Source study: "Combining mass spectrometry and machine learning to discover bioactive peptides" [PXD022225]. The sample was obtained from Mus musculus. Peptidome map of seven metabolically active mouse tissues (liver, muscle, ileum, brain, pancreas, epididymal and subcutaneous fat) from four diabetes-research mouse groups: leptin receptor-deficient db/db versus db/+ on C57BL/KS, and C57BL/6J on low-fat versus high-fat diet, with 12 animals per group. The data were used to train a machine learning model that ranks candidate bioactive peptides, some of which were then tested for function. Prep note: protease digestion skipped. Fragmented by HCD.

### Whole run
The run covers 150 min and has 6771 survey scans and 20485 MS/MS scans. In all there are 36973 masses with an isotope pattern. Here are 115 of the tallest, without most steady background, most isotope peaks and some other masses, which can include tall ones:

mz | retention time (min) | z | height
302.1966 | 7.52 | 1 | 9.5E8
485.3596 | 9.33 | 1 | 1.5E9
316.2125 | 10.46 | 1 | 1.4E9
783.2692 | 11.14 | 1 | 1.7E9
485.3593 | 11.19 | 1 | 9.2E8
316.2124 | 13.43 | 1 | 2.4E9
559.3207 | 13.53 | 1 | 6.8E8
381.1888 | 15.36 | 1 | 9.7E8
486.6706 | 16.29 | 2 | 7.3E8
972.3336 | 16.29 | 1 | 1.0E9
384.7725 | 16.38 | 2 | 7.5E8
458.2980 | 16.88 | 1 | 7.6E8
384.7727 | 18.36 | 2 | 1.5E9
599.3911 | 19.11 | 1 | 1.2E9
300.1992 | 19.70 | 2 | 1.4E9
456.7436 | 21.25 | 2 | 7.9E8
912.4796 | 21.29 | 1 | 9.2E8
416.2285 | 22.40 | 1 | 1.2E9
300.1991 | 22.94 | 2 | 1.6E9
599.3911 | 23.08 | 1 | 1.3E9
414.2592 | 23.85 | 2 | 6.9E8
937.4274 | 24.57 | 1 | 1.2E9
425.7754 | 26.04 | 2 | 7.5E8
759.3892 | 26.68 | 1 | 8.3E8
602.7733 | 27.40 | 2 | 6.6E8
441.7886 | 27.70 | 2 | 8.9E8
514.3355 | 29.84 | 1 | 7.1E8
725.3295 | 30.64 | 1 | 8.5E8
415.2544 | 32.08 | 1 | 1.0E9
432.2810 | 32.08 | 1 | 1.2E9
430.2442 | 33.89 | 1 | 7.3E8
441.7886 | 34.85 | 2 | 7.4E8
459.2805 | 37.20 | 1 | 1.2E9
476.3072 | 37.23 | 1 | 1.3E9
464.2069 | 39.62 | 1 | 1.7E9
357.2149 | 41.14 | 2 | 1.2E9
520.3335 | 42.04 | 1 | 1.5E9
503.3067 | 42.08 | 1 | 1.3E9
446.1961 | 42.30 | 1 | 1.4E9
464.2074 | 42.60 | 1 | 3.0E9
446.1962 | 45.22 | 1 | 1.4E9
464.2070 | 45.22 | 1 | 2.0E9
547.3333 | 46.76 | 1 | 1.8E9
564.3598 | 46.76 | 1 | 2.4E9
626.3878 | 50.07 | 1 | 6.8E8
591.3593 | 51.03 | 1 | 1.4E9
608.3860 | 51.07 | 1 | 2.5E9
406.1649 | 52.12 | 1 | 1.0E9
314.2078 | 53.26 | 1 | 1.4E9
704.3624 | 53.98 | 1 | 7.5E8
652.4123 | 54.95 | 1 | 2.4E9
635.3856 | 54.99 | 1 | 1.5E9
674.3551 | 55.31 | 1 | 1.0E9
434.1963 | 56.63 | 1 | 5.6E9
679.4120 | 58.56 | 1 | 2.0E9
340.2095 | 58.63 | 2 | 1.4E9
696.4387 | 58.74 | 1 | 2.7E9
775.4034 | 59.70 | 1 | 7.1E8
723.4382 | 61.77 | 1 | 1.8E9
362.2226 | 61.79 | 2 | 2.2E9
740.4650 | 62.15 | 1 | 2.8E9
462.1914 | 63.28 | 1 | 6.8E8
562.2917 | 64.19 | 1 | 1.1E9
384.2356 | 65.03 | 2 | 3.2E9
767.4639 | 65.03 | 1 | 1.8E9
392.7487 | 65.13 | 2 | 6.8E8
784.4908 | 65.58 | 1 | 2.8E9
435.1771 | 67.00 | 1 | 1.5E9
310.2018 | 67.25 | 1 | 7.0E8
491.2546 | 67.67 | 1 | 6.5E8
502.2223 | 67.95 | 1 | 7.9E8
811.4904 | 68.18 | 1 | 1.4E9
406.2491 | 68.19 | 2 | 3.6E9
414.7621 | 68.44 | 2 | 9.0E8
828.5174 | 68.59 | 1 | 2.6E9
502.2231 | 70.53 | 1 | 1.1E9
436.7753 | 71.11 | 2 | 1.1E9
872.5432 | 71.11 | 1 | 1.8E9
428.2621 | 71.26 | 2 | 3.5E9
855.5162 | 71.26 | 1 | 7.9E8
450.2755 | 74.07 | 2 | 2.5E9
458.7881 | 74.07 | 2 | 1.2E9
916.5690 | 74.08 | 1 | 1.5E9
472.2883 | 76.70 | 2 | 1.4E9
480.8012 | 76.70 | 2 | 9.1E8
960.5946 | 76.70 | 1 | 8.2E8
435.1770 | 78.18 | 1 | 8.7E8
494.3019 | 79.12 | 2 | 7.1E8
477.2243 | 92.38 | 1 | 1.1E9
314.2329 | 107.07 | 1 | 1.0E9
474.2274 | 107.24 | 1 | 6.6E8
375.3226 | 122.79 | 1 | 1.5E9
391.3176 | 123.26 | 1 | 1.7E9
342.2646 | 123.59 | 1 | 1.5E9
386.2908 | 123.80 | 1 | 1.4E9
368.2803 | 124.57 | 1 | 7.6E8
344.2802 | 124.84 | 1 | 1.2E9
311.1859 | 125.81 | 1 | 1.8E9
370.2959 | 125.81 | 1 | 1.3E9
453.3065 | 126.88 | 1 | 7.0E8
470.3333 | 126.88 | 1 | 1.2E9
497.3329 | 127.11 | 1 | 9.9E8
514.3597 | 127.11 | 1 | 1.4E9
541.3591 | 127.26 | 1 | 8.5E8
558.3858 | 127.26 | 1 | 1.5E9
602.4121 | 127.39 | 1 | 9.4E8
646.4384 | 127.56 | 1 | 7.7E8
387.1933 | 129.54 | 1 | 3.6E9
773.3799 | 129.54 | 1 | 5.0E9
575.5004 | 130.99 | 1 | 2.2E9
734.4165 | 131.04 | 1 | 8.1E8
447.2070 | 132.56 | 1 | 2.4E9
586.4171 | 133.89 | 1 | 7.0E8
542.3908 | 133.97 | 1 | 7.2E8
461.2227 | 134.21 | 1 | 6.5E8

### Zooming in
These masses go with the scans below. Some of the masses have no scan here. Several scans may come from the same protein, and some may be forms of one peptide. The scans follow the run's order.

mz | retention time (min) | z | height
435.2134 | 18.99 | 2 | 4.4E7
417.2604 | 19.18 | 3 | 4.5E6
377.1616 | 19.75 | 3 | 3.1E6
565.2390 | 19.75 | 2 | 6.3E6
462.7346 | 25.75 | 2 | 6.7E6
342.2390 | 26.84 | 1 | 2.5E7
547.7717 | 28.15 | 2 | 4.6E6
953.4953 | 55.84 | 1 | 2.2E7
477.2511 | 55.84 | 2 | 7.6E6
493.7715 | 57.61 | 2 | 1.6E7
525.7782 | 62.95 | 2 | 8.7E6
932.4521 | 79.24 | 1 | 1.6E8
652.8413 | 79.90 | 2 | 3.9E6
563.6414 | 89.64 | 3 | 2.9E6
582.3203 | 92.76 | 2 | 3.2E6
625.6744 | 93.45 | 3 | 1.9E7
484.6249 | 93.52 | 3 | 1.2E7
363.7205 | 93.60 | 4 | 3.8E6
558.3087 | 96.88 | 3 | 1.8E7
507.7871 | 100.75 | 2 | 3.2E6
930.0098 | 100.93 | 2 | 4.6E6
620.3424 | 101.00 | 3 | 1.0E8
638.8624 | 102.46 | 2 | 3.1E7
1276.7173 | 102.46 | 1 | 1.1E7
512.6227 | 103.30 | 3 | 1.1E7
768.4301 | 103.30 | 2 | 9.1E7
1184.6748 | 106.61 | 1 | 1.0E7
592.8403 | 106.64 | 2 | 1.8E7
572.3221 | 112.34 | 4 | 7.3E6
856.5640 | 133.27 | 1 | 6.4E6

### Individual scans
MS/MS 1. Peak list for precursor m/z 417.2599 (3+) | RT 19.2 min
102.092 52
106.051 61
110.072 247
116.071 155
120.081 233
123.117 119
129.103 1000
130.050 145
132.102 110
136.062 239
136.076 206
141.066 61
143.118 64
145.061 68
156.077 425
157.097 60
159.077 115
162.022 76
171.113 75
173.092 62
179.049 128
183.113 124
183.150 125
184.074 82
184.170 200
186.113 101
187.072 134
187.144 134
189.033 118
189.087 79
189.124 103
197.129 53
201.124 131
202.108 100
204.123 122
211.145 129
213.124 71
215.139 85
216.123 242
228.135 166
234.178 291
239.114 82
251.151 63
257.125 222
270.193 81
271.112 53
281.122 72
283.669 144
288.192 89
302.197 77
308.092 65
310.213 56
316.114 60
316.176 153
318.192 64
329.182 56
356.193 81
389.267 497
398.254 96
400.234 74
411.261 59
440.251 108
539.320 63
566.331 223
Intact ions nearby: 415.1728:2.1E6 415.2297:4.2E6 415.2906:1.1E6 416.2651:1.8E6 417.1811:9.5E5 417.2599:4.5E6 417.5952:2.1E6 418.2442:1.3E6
Matched peaks:
110.07  imm(H)
156.08  y1
213.12  b2-NH3
239.11  y2-H2O
257.13  y2
283.67  y5 2+
356.19  y3
411.26  precursor-H2O 3+
440.25  b4-NH3
539.32  b5-NH3
566.33  y5
Peptide: KTLNVKPLVTH (strong, 90%)

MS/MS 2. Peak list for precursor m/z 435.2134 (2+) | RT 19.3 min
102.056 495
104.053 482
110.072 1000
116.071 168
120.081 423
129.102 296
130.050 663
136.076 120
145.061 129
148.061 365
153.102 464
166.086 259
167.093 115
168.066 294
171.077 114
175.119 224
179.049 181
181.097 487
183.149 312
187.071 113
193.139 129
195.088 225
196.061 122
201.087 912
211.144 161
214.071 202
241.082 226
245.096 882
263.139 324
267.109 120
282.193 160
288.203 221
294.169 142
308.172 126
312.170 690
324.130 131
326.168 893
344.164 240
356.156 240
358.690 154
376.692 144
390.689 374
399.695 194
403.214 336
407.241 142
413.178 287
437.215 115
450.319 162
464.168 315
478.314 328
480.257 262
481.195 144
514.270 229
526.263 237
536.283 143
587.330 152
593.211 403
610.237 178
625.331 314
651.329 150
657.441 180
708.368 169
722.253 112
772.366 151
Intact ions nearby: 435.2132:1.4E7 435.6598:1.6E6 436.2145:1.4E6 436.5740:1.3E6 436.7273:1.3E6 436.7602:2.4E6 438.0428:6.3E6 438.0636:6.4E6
Matched peaks:
102.06  imm(E)
104.05  imm(M)
110.07  imm(H)
181.10  b2-CH4SO
201.09  y2-H2O
245.10  b2
308.17  int LGH
324.13  int GHE
326.17  b6 2+
344.16  b3
356.16  y3
390.69  b7 2+
403.21  precursor-CH4SO 2+
407.24  int VLGH
413.18  y4
437.22  int LGHE
514.27  b5
526.26  y5
587.33  b6-CH4SO
625.33  y6
651.33  b6
708.37  y7-CH4SO
772.37  y7
Peptide: PM(ox)VLGHEA (very strong, 99%)

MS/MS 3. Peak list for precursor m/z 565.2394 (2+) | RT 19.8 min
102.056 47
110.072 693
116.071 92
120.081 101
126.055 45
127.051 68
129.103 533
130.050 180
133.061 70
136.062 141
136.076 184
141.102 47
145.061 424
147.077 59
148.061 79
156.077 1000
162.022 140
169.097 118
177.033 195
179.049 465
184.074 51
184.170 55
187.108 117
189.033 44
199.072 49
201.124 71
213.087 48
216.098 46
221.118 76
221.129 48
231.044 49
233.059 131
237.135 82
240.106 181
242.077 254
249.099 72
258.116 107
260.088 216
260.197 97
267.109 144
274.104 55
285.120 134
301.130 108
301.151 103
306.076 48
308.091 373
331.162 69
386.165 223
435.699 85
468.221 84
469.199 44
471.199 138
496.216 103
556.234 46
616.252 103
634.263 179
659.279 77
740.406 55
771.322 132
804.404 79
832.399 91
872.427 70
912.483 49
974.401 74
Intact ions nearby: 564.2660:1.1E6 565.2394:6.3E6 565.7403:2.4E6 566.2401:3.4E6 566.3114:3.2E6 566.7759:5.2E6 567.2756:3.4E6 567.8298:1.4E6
Matched peaks:
102.06  imm(E)
110.07  imm(H)
127.05  b2-H2O
136.08  imm(Y)
145.06  b2
156.08  y1
237.14  int VH
242.08  b3-H2O
260.09  b3
267.11  y2-H2O
285.12  y2
301.13  int HY
386.17  y5 2+
435.70  y6 2+
468.22  a5
471.20  y3
496.22  b5
556.23  precursor-H2O 2+
616.25  y4-H2O
634.26  y4
659.28  b6
771.32  y5
974.40  b8
Peptide: GSDVHYWEH (very strong, 99%)

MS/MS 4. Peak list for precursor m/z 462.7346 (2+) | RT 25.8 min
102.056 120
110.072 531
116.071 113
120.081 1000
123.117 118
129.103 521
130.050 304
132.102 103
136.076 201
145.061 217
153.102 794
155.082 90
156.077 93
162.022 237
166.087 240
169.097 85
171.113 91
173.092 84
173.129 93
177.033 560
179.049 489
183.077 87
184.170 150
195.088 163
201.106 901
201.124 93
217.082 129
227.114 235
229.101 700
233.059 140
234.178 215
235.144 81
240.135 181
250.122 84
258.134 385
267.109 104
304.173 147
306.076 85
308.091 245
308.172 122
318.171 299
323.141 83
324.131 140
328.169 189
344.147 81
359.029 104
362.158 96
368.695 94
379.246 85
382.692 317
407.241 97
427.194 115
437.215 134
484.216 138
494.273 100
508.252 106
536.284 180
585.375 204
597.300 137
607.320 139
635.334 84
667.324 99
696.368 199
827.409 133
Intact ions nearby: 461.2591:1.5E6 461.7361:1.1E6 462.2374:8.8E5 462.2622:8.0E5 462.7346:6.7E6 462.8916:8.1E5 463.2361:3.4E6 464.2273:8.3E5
Matched peaks:
102.06  imm(E)
110.07  imm(H)
201.11  a2
229.10  b2
308.17  int LGH
318.17  b6 2+
324.13  int GHE
328.17  b3
382.69  b7 2+
407.24  int VLGH
427.19  y4
437.22  int LGHE
484.22  y5
597.30  y6
635.33  b6
696.37  y7
827.41  y8
Peptide: PMVLGHEAA (very strong, 99%)

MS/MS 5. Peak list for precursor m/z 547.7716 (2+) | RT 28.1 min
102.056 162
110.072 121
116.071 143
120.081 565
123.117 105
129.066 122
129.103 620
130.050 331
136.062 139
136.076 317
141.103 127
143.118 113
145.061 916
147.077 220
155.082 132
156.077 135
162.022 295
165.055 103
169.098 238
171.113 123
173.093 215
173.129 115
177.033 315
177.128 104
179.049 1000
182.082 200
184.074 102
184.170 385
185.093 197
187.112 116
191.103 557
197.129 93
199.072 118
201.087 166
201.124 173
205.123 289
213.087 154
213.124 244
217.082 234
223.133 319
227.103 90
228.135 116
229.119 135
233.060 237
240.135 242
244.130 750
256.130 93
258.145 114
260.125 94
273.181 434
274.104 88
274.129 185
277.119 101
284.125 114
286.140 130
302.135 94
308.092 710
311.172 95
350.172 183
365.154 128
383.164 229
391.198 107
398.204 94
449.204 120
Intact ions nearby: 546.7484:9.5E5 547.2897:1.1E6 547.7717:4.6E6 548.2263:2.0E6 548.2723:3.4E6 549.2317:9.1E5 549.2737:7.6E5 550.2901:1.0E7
Matched peaks:
102.06  a1
120.08  imm(F)
173.09  y2-H2O
191.10  y2
240.14  b2-H2O
258.15  b2
302.14  y3-H2O
311.17  b3-H2O
449.20  y4-H2O
Peptide: EKAVEAFETA (weak, 60%)

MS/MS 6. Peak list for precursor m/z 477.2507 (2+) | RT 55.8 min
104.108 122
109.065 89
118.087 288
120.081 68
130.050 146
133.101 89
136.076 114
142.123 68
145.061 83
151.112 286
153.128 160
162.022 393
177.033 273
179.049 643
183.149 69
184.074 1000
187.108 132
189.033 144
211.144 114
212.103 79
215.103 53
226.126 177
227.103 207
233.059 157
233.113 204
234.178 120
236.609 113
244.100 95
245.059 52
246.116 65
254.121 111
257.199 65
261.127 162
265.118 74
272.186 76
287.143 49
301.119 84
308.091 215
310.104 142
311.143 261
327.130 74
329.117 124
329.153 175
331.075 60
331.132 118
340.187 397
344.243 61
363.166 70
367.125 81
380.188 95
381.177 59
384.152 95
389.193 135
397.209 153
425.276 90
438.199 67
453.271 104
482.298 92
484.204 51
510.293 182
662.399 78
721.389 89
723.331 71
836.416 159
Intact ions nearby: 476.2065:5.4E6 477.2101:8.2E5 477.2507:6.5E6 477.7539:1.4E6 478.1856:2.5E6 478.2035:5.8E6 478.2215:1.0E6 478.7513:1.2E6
Matched peaks:
118.09  y1
183.15  a2
211.14  b2
215.10  y2-H2O
233.11  y2
340.19  b3
425.28  a4
453.27  b4
482.30  a5
484.20  y5-NH3
510.29  b5
721.39  b7
836.42  b8
Peptide: IPELGPNDV (very strong, 99%)

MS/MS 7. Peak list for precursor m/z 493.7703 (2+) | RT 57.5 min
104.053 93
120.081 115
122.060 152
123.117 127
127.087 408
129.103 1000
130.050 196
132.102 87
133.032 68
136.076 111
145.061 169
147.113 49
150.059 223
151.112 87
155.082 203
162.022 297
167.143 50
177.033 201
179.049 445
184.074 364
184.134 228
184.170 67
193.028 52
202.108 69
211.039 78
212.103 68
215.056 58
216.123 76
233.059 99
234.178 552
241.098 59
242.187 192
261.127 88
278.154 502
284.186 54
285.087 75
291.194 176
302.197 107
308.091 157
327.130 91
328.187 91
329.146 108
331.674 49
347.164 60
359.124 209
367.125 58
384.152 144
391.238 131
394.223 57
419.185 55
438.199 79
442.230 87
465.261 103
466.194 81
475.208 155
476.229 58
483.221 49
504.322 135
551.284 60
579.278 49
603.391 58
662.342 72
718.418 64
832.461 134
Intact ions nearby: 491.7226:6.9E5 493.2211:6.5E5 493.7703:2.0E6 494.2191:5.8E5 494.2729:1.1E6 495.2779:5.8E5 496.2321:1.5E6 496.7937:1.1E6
Matched peaks:
104.05  imm(M)
127.09  a2
150.06  y1
155.08  b2
261.13  y2-NH3
278.15  y2
302.20  y5 2+
327.13  int PND
328.19  int DVL
329.15  int NDV
367.13  b4-NH3
384.15  b4
391.24  y3
442.23  int NDVL
465.26  y8 2+
466.19  b5-NH3
483.22  b5
504.32  y4
579.28  b6-NH3
603.39  y5
718.42  y6
832.46  y7
Peptide: GPNDVLLKM (very strong, 99%)

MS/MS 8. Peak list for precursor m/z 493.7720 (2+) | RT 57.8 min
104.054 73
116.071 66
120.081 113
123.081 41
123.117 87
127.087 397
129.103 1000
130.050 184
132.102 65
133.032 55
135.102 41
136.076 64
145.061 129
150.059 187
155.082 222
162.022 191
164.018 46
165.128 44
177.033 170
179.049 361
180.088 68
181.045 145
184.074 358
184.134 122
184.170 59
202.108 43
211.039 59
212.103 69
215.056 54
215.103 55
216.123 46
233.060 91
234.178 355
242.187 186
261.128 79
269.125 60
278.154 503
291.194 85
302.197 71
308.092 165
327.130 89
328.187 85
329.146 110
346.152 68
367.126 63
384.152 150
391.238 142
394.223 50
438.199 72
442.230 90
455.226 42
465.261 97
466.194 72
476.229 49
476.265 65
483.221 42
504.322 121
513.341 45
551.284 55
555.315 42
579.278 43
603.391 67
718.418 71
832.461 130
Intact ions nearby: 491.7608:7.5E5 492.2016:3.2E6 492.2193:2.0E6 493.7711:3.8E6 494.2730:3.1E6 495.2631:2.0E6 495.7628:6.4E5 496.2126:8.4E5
Same precursor as scan 7 and at about the same time. Recurring here: scan 7's y2, y3, y4, y5, y5 2+, y6, y7 and y8 2+.
Matched peaks:
104.05  imm(M)
127.09  a2
150.06  y1
155.08  b2
261.13  y2-NH3
269.13  b3
278.15  y2
302.20  y5 2+
327.13  int PND
328.19  int DVL
329.15  int NDV
367.13  b4-NH3
384.15  b4
391.24  y3
442.23  int NDVL
455.23  a5
465.26  y8 2+
466.19  b5-NH3
483.22  b5
504.32  y4
579.28  b6-NH3
603.39  y5
718.42  y6
832.46  y7
Peptide: GPNDVLLKM (very strong, 99%)

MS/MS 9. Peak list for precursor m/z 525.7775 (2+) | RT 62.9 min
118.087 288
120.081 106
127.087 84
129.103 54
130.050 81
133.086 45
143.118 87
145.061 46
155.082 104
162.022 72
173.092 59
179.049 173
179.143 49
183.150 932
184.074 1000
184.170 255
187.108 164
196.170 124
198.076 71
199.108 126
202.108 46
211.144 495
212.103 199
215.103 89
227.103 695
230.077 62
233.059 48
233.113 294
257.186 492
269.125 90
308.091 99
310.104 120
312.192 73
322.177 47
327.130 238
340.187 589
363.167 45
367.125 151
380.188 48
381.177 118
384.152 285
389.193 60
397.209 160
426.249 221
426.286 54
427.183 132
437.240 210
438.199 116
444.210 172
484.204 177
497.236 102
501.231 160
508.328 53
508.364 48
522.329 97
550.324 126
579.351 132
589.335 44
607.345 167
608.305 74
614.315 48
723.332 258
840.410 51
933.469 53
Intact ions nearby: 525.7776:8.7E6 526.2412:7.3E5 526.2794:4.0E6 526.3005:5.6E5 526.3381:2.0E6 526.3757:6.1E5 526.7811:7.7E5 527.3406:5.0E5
Compared with scan 6, this peptide measures about 97.05 Da heavier. Shared peaks include scan 6's y1 and y2. Shifted by that mass: that scan's b3 to 437.24 (b4 here), b4 to 550.32 (b5 here), b5 to 607.35 (b6 here), b8 to 933.47 (b9 here).
Matched peaks:
118.09  y1
183.15  a2
211.14  b2
215.10  y2-H2O
233.11  y2
269.13  int GPN
322.18  int IPE-H2O
327.13  int PND
340.19  int IPE
384.15  int GPND
397.21  int PELG
427.18  y4-NH3
437.24  b4
444.21  y4
484.20  y5-NH3
501.23  y5
522.33  a5
550.32  b5
579.35  a6
589.34  b6-H2O
607.35  b6
608.31  int PELGPN
614.32  y6
840.41  y8
933.47  b9
Peptide: PIPELGPNDV (very strong, 99%)

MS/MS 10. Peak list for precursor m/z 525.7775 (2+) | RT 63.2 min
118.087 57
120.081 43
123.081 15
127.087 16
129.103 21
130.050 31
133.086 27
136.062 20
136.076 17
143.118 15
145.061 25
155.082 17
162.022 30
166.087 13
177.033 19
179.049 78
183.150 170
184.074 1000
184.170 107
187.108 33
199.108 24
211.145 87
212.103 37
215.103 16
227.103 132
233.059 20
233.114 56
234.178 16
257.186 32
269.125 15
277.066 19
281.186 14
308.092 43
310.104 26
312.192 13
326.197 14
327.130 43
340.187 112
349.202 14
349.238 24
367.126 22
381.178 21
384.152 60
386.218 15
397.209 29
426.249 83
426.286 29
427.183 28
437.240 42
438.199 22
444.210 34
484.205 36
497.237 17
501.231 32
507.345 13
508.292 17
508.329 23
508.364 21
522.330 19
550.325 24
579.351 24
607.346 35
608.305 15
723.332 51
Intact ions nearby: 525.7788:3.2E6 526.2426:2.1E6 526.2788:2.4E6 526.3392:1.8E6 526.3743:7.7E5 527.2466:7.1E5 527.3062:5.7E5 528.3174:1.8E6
Same precursor as scan 9 and at about the same time. Shared peaks include that scan's b2, b4, b5, b6, y1, y2, y4 and y5.
Matched peaks:
118.09  y1
183.15  a2
211.15  b2
215.10  y2-H2O
233.11  y2
427.18  y4-NH3
437.24  b4
444.21  y4
484.21  y5-NH3
501.23  y5
522.33  a5
550.33  b5
579.35  a6
607.35  b6
Peptide: PIPELGPNDV (very strong, 99%)

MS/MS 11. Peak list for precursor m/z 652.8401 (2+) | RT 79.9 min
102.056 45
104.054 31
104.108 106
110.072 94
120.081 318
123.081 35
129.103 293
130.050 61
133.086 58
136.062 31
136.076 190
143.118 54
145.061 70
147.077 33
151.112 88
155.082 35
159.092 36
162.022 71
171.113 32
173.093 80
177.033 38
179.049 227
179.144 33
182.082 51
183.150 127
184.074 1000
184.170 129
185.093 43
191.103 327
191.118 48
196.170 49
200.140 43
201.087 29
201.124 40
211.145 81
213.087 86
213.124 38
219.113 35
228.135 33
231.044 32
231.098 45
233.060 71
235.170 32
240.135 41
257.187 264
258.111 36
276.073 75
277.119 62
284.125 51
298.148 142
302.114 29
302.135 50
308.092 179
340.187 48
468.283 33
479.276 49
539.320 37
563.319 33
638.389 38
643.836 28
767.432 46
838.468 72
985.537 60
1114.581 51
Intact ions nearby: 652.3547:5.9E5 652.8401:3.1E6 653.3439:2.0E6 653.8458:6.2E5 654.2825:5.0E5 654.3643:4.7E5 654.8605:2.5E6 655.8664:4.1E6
Matched peaks:
102.06  imm(E)
120.08  imm(F)
173.09  y2-H2O
183.15  a2
191.10  y2
211.15  b2
302.14  y3-H2O
340.19  b3
468.28  b4
539.32  b5
638.39  b6
643.84  precursor-H2O 2+
767.43  b7
838.47  b8
985.54  b9
1114.58  b10
Peptide: PLEKAVEAFETA (very strong, 99%)

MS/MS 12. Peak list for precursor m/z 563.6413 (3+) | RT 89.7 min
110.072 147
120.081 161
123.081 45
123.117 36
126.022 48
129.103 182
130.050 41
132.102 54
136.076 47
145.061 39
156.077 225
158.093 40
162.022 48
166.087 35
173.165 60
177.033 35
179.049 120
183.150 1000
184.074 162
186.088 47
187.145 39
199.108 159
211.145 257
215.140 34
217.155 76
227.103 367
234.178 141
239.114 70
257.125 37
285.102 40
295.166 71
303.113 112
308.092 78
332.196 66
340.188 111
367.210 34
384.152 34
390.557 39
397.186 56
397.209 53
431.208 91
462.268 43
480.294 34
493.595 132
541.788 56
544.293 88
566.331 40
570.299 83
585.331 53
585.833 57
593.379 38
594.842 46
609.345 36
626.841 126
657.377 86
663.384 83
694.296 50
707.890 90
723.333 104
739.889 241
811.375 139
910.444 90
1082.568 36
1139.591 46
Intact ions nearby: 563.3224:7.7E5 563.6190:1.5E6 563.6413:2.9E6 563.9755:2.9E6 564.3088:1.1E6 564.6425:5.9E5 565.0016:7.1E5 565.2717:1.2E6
Relative to scan 9, this peptide measures about 638.36 Da heavier. Recurring here: that scan's b2. Shifted by that mass: that scan's y4 to 1082.57 (y9 here), y5 to 1139.59 (y10 here).
Matched peaks:
110.07  imm(H)
156.08  y1
183.15  a2
199.11  int PE-CO
211.15  b2
227.10  int PE
239.11  y2-CH4SO
285.10  y2-H2O
303.11  y2
340.19  int IPE
367.21  y3-CH4SO
384.15  int GPND
397.21  int PELG
431.21  y3
480.29  y4-CH4SO
493.60  y13 3+
541.79  y9 2+
544.29  y4
570.30  y10 2+
593.38  y5-CH4SO
594.84  y11-CH4SO 2+
626.84  y11 2+
657.38  y5
707.89  y13-CH4SO 2+
739.89  y13 2+
1082.57  y9
1139.59  y10
Peptide: PIPELGPNDVLLKM(ox)H (very strong, 99%)

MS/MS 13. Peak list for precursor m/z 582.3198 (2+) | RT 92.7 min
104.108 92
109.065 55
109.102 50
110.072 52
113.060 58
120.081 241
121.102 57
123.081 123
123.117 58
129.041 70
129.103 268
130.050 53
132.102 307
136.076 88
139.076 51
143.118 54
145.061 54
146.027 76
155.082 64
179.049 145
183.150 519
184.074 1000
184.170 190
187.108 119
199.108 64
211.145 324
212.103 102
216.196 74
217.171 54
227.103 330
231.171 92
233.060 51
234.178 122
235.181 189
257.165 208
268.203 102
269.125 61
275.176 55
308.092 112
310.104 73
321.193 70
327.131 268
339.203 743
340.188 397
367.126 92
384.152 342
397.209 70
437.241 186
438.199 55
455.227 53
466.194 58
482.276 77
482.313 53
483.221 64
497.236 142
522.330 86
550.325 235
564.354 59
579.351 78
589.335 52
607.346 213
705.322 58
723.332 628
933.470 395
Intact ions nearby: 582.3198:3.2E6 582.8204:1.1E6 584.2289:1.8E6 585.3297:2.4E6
Compared with scan 9, the neutral mass is about 113.08 Da heavier. Recurring here: scan 9's b2, b4, b5, b6 and b9. Shifted by that mass: scan 9's y1 to 231.17 (y2 here).
Matched peaks:
132.10  y1
183.15  a2
211.15  b2
231.17  y2
269.13  int GPN
327.13  int PND
340.19  int IPE
384.15  int GPND
397.21  int PELG
437.24  b4
522.33  a5
550.33  b5
579.35  a6
589.34  b6-H2O
607.35  b6
933.47  b9
Peptide: PIPELGPNDVL (very strong, 99%)

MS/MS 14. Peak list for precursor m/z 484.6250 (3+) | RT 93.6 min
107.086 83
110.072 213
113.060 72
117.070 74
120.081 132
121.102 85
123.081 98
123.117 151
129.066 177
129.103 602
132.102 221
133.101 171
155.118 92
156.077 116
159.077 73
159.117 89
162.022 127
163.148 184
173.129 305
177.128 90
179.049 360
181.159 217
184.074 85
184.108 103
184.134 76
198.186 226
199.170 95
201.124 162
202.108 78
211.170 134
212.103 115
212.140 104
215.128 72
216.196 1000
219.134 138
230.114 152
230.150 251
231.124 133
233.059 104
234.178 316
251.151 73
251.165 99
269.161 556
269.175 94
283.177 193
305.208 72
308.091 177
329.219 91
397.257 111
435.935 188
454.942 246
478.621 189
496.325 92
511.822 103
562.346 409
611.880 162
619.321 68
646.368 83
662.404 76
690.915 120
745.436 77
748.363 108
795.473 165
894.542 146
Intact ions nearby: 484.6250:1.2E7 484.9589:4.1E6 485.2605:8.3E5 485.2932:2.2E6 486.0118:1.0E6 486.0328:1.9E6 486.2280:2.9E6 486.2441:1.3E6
Matched peaks:
110.07  imm(H)
129.07  b2
132.10  y1
212.10  b3-H2O
230.11  b3
251.15  y2-H2O
269.16  y2
305.21  y5 2+
329.22  int VTK
397.26  y3
478.62  precursor-H2O 3+
496.33  y4
511.82  y9 2+
562.35  y10 2+
611.88  y11 2+
662.40  y12 2+
690.92  y13 2+
795.47  y7
894.54  y8
Peptide: AGTVTKVGELVKHL (very strong, 99%)

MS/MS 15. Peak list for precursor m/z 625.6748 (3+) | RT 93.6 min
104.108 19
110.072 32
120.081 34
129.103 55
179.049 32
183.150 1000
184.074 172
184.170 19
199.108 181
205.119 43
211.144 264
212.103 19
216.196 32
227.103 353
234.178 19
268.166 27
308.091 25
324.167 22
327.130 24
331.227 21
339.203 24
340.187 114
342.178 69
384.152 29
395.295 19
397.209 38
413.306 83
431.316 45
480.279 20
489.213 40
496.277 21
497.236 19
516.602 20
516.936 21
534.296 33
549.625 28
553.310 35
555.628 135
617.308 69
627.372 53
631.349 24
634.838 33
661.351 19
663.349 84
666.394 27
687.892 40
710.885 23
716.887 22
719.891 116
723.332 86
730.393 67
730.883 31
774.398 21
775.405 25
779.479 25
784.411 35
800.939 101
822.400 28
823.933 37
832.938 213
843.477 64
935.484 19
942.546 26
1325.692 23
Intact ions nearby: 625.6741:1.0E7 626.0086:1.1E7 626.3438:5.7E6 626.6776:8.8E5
Relative to scan 12, this peptide measures about 186.10 Da heavier. The peaks in common include scan 12's b2. Shifted by that mass: that scan's y1 to 342.18 (y3 here), y2 to 489.21 (y4 here), y3 to 617.31 (y5 here), y4 to 730.39 (y6 here), y5 to 843.48 (y7 here).
Matched peaks:
110.07  imm(H)
183.15  a2
199.11  int PE-CO
205.12  y2
211.14  b2
212.10  int PN
227.10  int PE
268.17  int LGP
324.17  y3-H2O
327.13  int PND
340.19  int IPE
342.18  y3
384.15  int GPND
397.21  int PELG
489.21  y4
553.31  y5-CH4SO
555.63  y15 3+
617.31  y5
631.35  y12-CH4SO 2+
634.84  y11 2+
663.35  y12 2+
666.39  y6-CH4SO
687.89  y13-CH4SO 2+
710.89  y13-H2O 2+
719.89  y13 2+
730.39  y6
775.41  y14-H2O 2+
779.48  y7-CH4SO
784.41  y14 2+
800.94  y15-CH4SO 2+
823.93  y15-H2O 2+
832.94  y15 2+
843.48  y7
942.55  y8
1325.69  y12
Peptide: PIPELGPNDVLLKM(ox)HSV (very strong, 99%)

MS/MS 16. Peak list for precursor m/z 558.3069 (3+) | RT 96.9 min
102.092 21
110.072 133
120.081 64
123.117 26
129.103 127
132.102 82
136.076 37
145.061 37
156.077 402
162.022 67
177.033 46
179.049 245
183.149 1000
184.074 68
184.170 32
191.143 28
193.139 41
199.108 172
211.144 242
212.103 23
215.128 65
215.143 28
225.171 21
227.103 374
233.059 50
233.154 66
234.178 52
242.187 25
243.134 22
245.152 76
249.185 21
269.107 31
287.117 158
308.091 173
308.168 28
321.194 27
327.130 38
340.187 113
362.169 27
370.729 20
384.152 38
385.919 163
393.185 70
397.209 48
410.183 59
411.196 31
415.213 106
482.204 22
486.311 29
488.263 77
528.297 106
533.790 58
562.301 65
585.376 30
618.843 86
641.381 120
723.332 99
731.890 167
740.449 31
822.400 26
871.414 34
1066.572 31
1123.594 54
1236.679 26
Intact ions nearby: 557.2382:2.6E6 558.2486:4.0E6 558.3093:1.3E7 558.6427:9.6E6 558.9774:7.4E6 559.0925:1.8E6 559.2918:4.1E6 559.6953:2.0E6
Against scan 12, the neutral mass is about 16.00 Da lighter. Recurring here: scan 12's b2 and y1. Moved by the same mass: scan 12's y2 to 287.12, y3 to 415.21, y4 to 528.30, y5 to 641.38, y9 to 1066.57.
Matched peaks:
110.07  imm(H)
156.08  y1
183.15  a2
199.11  int PE-CO
211.14  b2
212.10  int PN
227.10  int PE
242.19  int LK
243.13  int EL
269.11  y2-H2O
287.12  y2
321.19  y5 2+
327.13  int PND
340.19  int IPE
370.73  y6 2+
384.15  int GPND
397.21  int PELG
415.21  y3
486.31  int LLKM
488.26  y13 3+
528.30  y4
533.79  y9 2+
562.30  y10 2+
618.84  y11 2+
641.38  y5
731.89  y13 2+
740.45  y6
1066.57  y9
1123.59  y10
1236.68  y11
Peptide: PIPELGPNDVLLKMH (very strong, 99%)

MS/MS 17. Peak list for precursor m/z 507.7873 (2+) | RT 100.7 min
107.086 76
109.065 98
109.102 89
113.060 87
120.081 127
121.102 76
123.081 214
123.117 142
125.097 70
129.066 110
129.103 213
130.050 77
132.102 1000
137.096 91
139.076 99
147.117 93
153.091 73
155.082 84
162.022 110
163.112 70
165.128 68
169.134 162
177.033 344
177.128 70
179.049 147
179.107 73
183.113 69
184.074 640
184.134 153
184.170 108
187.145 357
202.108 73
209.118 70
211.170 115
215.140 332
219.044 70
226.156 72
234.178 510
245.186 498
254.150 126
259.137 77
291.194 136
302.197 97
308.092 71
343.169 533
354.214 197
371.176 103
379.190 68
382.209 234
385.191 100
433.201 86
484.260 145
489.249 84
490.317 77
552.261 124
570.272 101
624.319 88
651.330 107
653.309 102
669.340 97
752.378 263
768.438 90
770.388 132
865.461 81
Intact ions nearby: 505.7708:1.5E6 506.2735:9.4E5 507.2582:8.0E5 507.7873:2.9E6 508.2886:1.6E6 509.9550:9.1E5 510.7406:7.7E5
Matched peaks:
129.07  b2
132.10  y1
245.19  y2
254.15  int GPV
354.21  a5
382.21  b5
385.19  int PVGM
484.26  int PVGMV
552.26  b7-H2O
570.27  b7
651.33  b8-H2O
669.34  b8
752.38  b9-H2O
770.39  b9
865.46  b10-H2O
Peptide: GAGPVGMVTLL (very strong, 99%)

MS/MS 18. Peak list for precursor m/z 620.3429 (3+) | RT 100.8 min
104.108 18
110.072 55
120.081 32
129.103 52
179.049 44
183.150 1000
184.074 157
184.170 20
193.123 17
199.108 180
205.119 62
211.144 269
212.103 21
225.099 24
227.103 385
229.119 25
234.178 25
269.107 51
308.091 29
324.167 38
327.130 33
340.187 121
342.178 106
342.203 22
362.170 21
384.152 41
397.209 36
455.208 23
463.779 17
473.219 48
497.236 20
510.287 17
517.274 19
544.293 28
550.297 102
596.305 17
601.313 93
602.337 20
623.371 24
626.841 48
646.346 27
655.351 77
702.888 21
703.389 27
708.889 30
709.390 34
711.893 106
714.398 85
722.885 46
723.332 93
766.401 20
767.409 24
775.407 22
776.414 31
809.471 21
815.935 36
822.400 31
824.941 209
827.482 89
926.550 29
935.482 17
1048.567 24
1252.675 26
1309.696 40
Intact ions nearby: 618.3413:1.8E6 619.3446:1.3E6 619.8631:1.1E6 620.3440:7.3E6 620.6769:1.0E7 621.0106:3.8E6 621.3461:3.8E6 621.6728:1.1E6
Compared with scan 15, this peptide measures about 16.00 Da lighter. Shared peaks include that scan's b2, y2 and y3. Moved by the same mass: scan 15's y4 to 473.22, y5 to 601.31, y6 to 714.40, y7 to 827.48, y8 to 926.55.
Matched peaks:
110.07  imm(H)
183.15  a2
199.11  int PE-CO
205.12  y2
211.14  b2
212.10  int PN
225.10  int HS
227.10  int PE
269.11  int MH
324.17  y3-H2O
327.13  int PND
340.19  int IPE
342.18  y3
384.15  int GPND
397.21  int PELG
455.21  y4-H2O
463.78  y8 2+
473.22  y4
510.29  int LKMH
550.30  y15 3+
601.31  y5
626.84  y11 2+
646.35  y12-H2O 2+
655.35  y12 2+
702.89  y13-H2O 2+
703.39  y13-H2O 2+ iso1
711.89  y13 2+
714.40  y6
767.41  y14-H2O 2+
776.41  y14 2+
809.47  y7-H2O
815.94  y15-H2O 2+
824.94  y15 2+
827.48  y7
926.55  y8
1252.68  y11
1309.70  y12
Peptide: PIPELGPNDVLLKMHSV (very strong, 99%)

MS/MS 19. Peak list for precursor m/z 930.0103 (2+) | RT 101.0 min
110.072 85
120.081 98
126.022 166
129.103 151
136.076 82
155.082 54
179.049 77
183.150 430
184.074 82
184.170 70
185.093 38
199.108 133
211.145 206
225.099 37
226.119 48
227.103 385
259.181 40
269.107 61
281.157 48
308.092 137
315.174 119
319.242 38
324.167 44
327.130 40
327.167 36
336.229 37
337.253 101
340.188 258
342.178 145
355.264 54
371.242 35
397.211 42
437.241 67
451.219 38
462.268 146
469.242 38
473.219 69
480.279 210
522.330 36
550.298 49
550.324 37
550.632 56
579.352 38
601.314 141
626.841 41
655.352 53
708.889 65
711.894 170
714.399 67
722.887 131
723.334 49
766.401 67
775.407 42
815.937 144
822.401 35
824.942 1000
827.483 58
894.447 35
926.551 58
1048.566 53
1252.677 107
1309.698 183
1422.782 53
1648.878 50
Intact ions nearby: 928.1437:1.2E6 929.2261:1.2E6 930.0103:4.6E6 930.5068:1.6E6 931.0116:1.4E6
The same neutral mass as scan 18, at another charge and at about the same time. Recurring here: that scan's y7, y8, y11, y11 2+, y12, y12 2+, y13 2+ and y15 2+.
Matched peaks:
110.07  imm(H)
155.08  int GP
183.15  a2
199.11  int PE-CO
211.15  b2
225.10  int HS
227.10  int PE
269.11  int MH
324.17  y3-H2O
327.13  int PND
340.19  int IPE
342.18  y3
397.21  int PELG
437.24  b4
473.22  y4
522.33  a5
550.32  b5
601.31  y5
626.84  y11 2+
655.35  y12 2+
711.89  y13 2+
714.40  y6
815.94  y15-H2O 2+
824.94  y15 2+
827.48  y7
926.55  y8
1252.68  y11
1309.70  y12
1422.78  y13
1648.88  y15
Peptide: PIPELGPNDVLLKMHSV (very strong, 98%)

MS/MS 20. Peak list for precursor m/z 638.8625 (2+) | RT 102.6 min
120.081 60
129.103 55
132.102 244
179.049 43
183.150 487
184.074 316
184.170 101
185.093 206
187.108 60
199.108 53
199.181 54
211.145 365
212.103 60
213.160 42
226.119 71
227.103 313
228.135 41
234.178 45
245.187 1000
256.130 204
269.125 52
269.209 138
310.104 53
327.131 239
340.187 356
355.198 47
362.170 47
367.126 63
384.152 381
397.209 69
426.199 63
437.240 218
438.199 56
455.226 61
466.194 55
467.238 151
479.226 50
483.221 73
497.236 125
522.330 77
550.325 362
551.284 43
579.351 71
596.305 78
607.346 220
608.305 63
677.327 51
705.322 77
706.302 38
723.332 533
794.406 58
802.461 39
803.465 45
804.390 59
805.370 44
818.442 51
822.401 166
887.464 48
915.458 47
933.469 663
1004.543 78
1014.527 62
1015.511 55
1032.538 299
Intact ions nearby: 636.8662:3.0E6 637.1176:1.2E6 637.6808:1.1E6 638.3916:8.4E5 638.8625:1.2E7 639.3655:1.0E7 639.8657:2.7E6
Compared with scan 13, the neutral mass is about 113.09 Da heavier. Shared peaks include scan 13's b2, b4, b5, b6, b9 and y1.
Matched peaks:
132.10  y1
183.15  a2
199.11  int PE-CO
211.15  b2
212.10  int PN
213.16  int VL
227.10  int PE
245.19  y2
269.13  int GPN
327.13  int PND
340.19  int IPE
384.15  int GPND
397.21  int PELG
426.20  int PNDV
437.24  b4
522.33  a5
550.33  b5
579.35  a6
607.35  b6
608.31  int PELGPN
818.44  b8
915.46  b9-H2O
933.47  b9
1004.54  a10
1014.53  b10-H2O
1015.51  b10-NH3
1032.54  b10
Peptide: PIPELGPNDVLL (very strong, 99%)

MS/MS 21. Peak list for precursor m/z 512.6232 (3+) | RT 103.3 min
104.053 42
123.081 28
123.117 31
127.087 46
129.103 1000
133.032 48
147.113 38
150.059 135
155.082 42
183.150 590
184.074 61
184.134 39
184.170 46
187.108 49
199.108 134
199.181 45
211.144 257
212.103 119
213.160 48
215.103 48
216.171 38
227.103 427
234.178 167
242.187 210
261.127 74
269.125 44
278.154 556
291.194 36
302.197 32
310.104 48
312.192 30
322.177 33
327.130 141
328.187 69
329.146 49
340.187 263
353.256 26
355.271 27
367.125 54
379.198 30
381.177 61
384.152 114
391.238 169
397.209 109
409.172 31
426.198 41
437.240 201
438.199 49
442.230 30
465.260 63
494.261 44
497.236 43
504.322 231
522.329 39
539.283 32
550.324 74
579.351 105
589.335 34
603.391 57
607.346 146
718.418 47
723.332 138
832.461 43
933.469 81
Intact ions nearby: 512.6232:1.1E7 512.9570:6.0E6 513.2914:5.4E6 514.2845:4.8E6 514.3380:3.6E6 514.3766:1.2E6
Relative to scan 16, this peptide measures about 137.05 Da lighter. Recurring here: that scan's b2. Moved by the same mass, divided by the ion's charge: scan 16's y3 to 278.15 (y2 here), y4 to 391.24 (y3 here), y5 to 504.32 (y4 here), y6 to 603.39 (y5 here), y6 2+ to 302.20 (y5 2+ here).
Matched peaks:
104.05  imm(M)
150.06  y1
183.15  a2
211.14  b2
261.13  y2-NH3
269.13  int GPN
278.15  y2
302.20  y5 2+
322.18  int IPE-H2O
327.13  int PND
328.19  int DVL
329.15  int NDV
340.19  int IPE
355.27  int LLK
384.15  int GPND
391.24  y3
397.21  int PELG
426.20  int PNDV
437.24  b4
442.23  int NDVL
465.26  y8 2+
494.26  int PELGP
504.32  y4
522.33  a5
539.28  int PNDVL
550.32  b5
579.35  a6
589.34  b6-H2O
603.39  y5
607.35  b6
718.42  y6
832.46  y7
933.47  b9
Peptide: PIPELGPNDVLLKM (very strong, 98%)

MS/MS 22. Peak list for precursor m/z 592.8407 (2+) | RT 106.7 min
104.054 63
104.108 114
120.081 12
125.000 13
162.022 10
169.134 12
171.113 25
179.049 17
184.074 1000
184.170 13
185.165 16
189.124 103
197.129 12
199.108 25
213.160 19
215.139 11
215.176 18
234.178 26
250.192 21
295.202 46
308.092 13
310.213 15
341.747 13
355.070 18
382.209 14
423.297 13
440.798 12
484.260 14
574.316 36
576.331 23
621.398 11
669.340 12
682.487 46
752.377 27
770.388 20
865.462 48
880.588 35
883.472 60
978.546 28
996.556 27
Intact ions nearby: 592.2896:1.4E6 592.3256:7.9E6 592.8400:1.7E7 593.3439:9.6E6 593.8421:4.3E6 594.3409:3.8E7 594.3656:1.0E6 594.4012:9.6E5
Against scan 17, the neutral mass is about 170.11 Da heavier. Shared peaks include that scan's b5, b8 and b9.
Matched peaks:
104.05  imm(M)
171.11  y2-H2O
189.12  y2
382.21  b5
669.34  b8
752.38  b9-H2O
770.39  b9
865.46  b10-H2O
883.47  b10
978.55  b11-H2O
996.56  b11
Peptide: GAGPVGMVTLLVA (strong, 90%)

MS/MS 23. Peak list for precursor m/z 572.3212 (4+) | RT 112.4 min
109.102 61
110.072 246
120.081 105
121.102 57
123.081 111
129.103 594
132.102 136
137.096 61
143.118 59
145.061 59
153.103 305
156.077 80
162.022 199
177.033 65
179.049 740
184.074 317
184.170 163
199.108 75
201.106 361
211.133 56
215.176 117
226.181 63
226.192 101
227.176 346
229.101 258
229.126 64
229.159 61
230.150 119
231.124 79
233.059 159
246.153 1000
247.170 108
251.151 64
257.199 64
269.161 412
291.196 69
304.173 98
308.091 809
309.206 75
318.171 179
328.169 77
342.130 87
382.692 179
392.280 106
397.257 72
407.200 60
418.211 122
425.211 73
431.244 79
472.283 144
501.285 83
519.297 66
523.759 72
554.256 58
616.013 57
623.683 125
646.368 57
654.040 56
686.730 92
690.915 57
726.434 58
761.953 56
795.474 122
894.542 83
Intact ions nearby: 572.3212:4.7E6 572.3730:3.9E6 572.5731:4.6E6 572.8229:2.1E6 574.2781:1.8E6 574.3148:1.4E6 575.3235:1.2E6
Compared with scan 14, the neutral mass is about 834.40 Da heavier. Shared peaks include that scan's y1, y2, y3, y7, y8 and y13 2+.
Matched peaks:
110.07  imm(H)
132.10  y1
201.11  a2
229.10  b2
251.15  y2-H2O
269.16  y2
318.17  b6 2+
328.17  b3
382.69  b7 2+
397.26  y3
418.21  b8 2+
523.76  b11-H2O 2+
616.01  y18 3+
686.73  y20 3+
690.92  y13 2+
726.43  y14 2+
761.95  y15 2+
795.47  y7
894.54  y8
Peptide: PMVLGHEAAGTVTKVGELVKHL (very strong, 99%)

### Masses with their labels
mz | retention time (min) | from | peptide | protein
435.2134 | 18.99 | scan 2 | PM(ox)VLGHEA | Sord
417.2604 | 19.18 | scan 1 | KTLNVKPLVTH | Sord
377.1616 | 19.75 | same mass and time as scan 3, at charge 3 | GSDVHYWEH | Sord
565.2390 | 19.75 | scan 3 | GSDVHYWEH | Sord
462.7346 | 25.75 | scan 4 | PMVLGHEAA | Sord
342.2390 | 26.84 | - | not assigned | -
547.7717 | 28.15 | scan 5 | EKAVEAFETA (uncertain) | Sord, if the peptide is right
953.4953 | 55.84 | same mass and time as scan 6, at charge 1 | IPELGPNDV | Sord
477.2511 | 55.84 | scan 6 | IPELGPNDV | Sord
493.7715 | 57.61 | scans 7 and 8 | GPNDVLLKM | Sord
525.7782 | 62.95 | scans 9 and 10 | PIPELGPNDV | Sord
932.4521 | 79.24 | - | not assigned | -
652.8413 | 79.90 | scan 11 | PLEKAVEAFETA | Sord
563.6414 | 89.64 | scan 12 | PIPELGPNDVLLKM(ox)H | Sord
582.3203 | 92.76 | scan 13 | PIPELGPNDVL | Sord
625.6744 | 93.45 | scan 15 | PIPELGPNDVLLKM(ox)HSV | Sord
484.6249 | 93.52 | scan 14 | AGTVTKVGELVKHL | Sord
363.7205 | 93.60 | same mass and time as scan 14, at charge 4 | AGTVTKVGELVKHL | Sord
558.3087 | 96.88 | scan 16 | PIPELGPNDVLLKMH | Sord
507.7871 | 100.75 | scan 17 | GAGPVGMVTLL | Sord
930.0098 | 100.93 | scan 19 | PIPELGPNDVLLKMHSV | Sord
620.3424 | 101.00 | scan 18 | PIPELGPNDVLLKMHSV | Sord
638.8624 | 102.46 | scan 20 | PIPELGPNDVLL | Sord
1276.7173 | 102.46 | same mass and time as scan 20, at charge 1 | PIPELGPNDVLL | Sord
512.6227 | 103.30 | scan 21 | PIPELGPNDVLLKM | Sord
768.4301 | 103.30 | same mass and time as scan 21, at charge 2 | PIPELGPNDVLLKM | Sord
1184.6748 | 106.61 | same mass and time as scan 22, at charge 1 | GAGPVGMVTLLVA | Sord
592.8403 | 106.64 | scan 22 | GAGPVGMVTLLVA | Sord
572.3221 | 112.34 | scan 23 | PMVLGHEAAGTVTKVGELVKHL | Sord
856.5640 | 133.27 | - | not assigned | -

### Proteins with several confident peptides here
- Scans 1, 2, 3, 4, 6, 7, 8, 9, 10, 11, 12, 13, 14, 15, 16, 17, 18, 19, 20, 21, 22 and 23: 17 peptides of Sorbitol dehydrogenase (Sord, Q64442). These scans cover residues 26-42, 46-54, 65-86, 180-192, 314-324 and 327-338 of its 357 residues. Scan 5 may belong here too.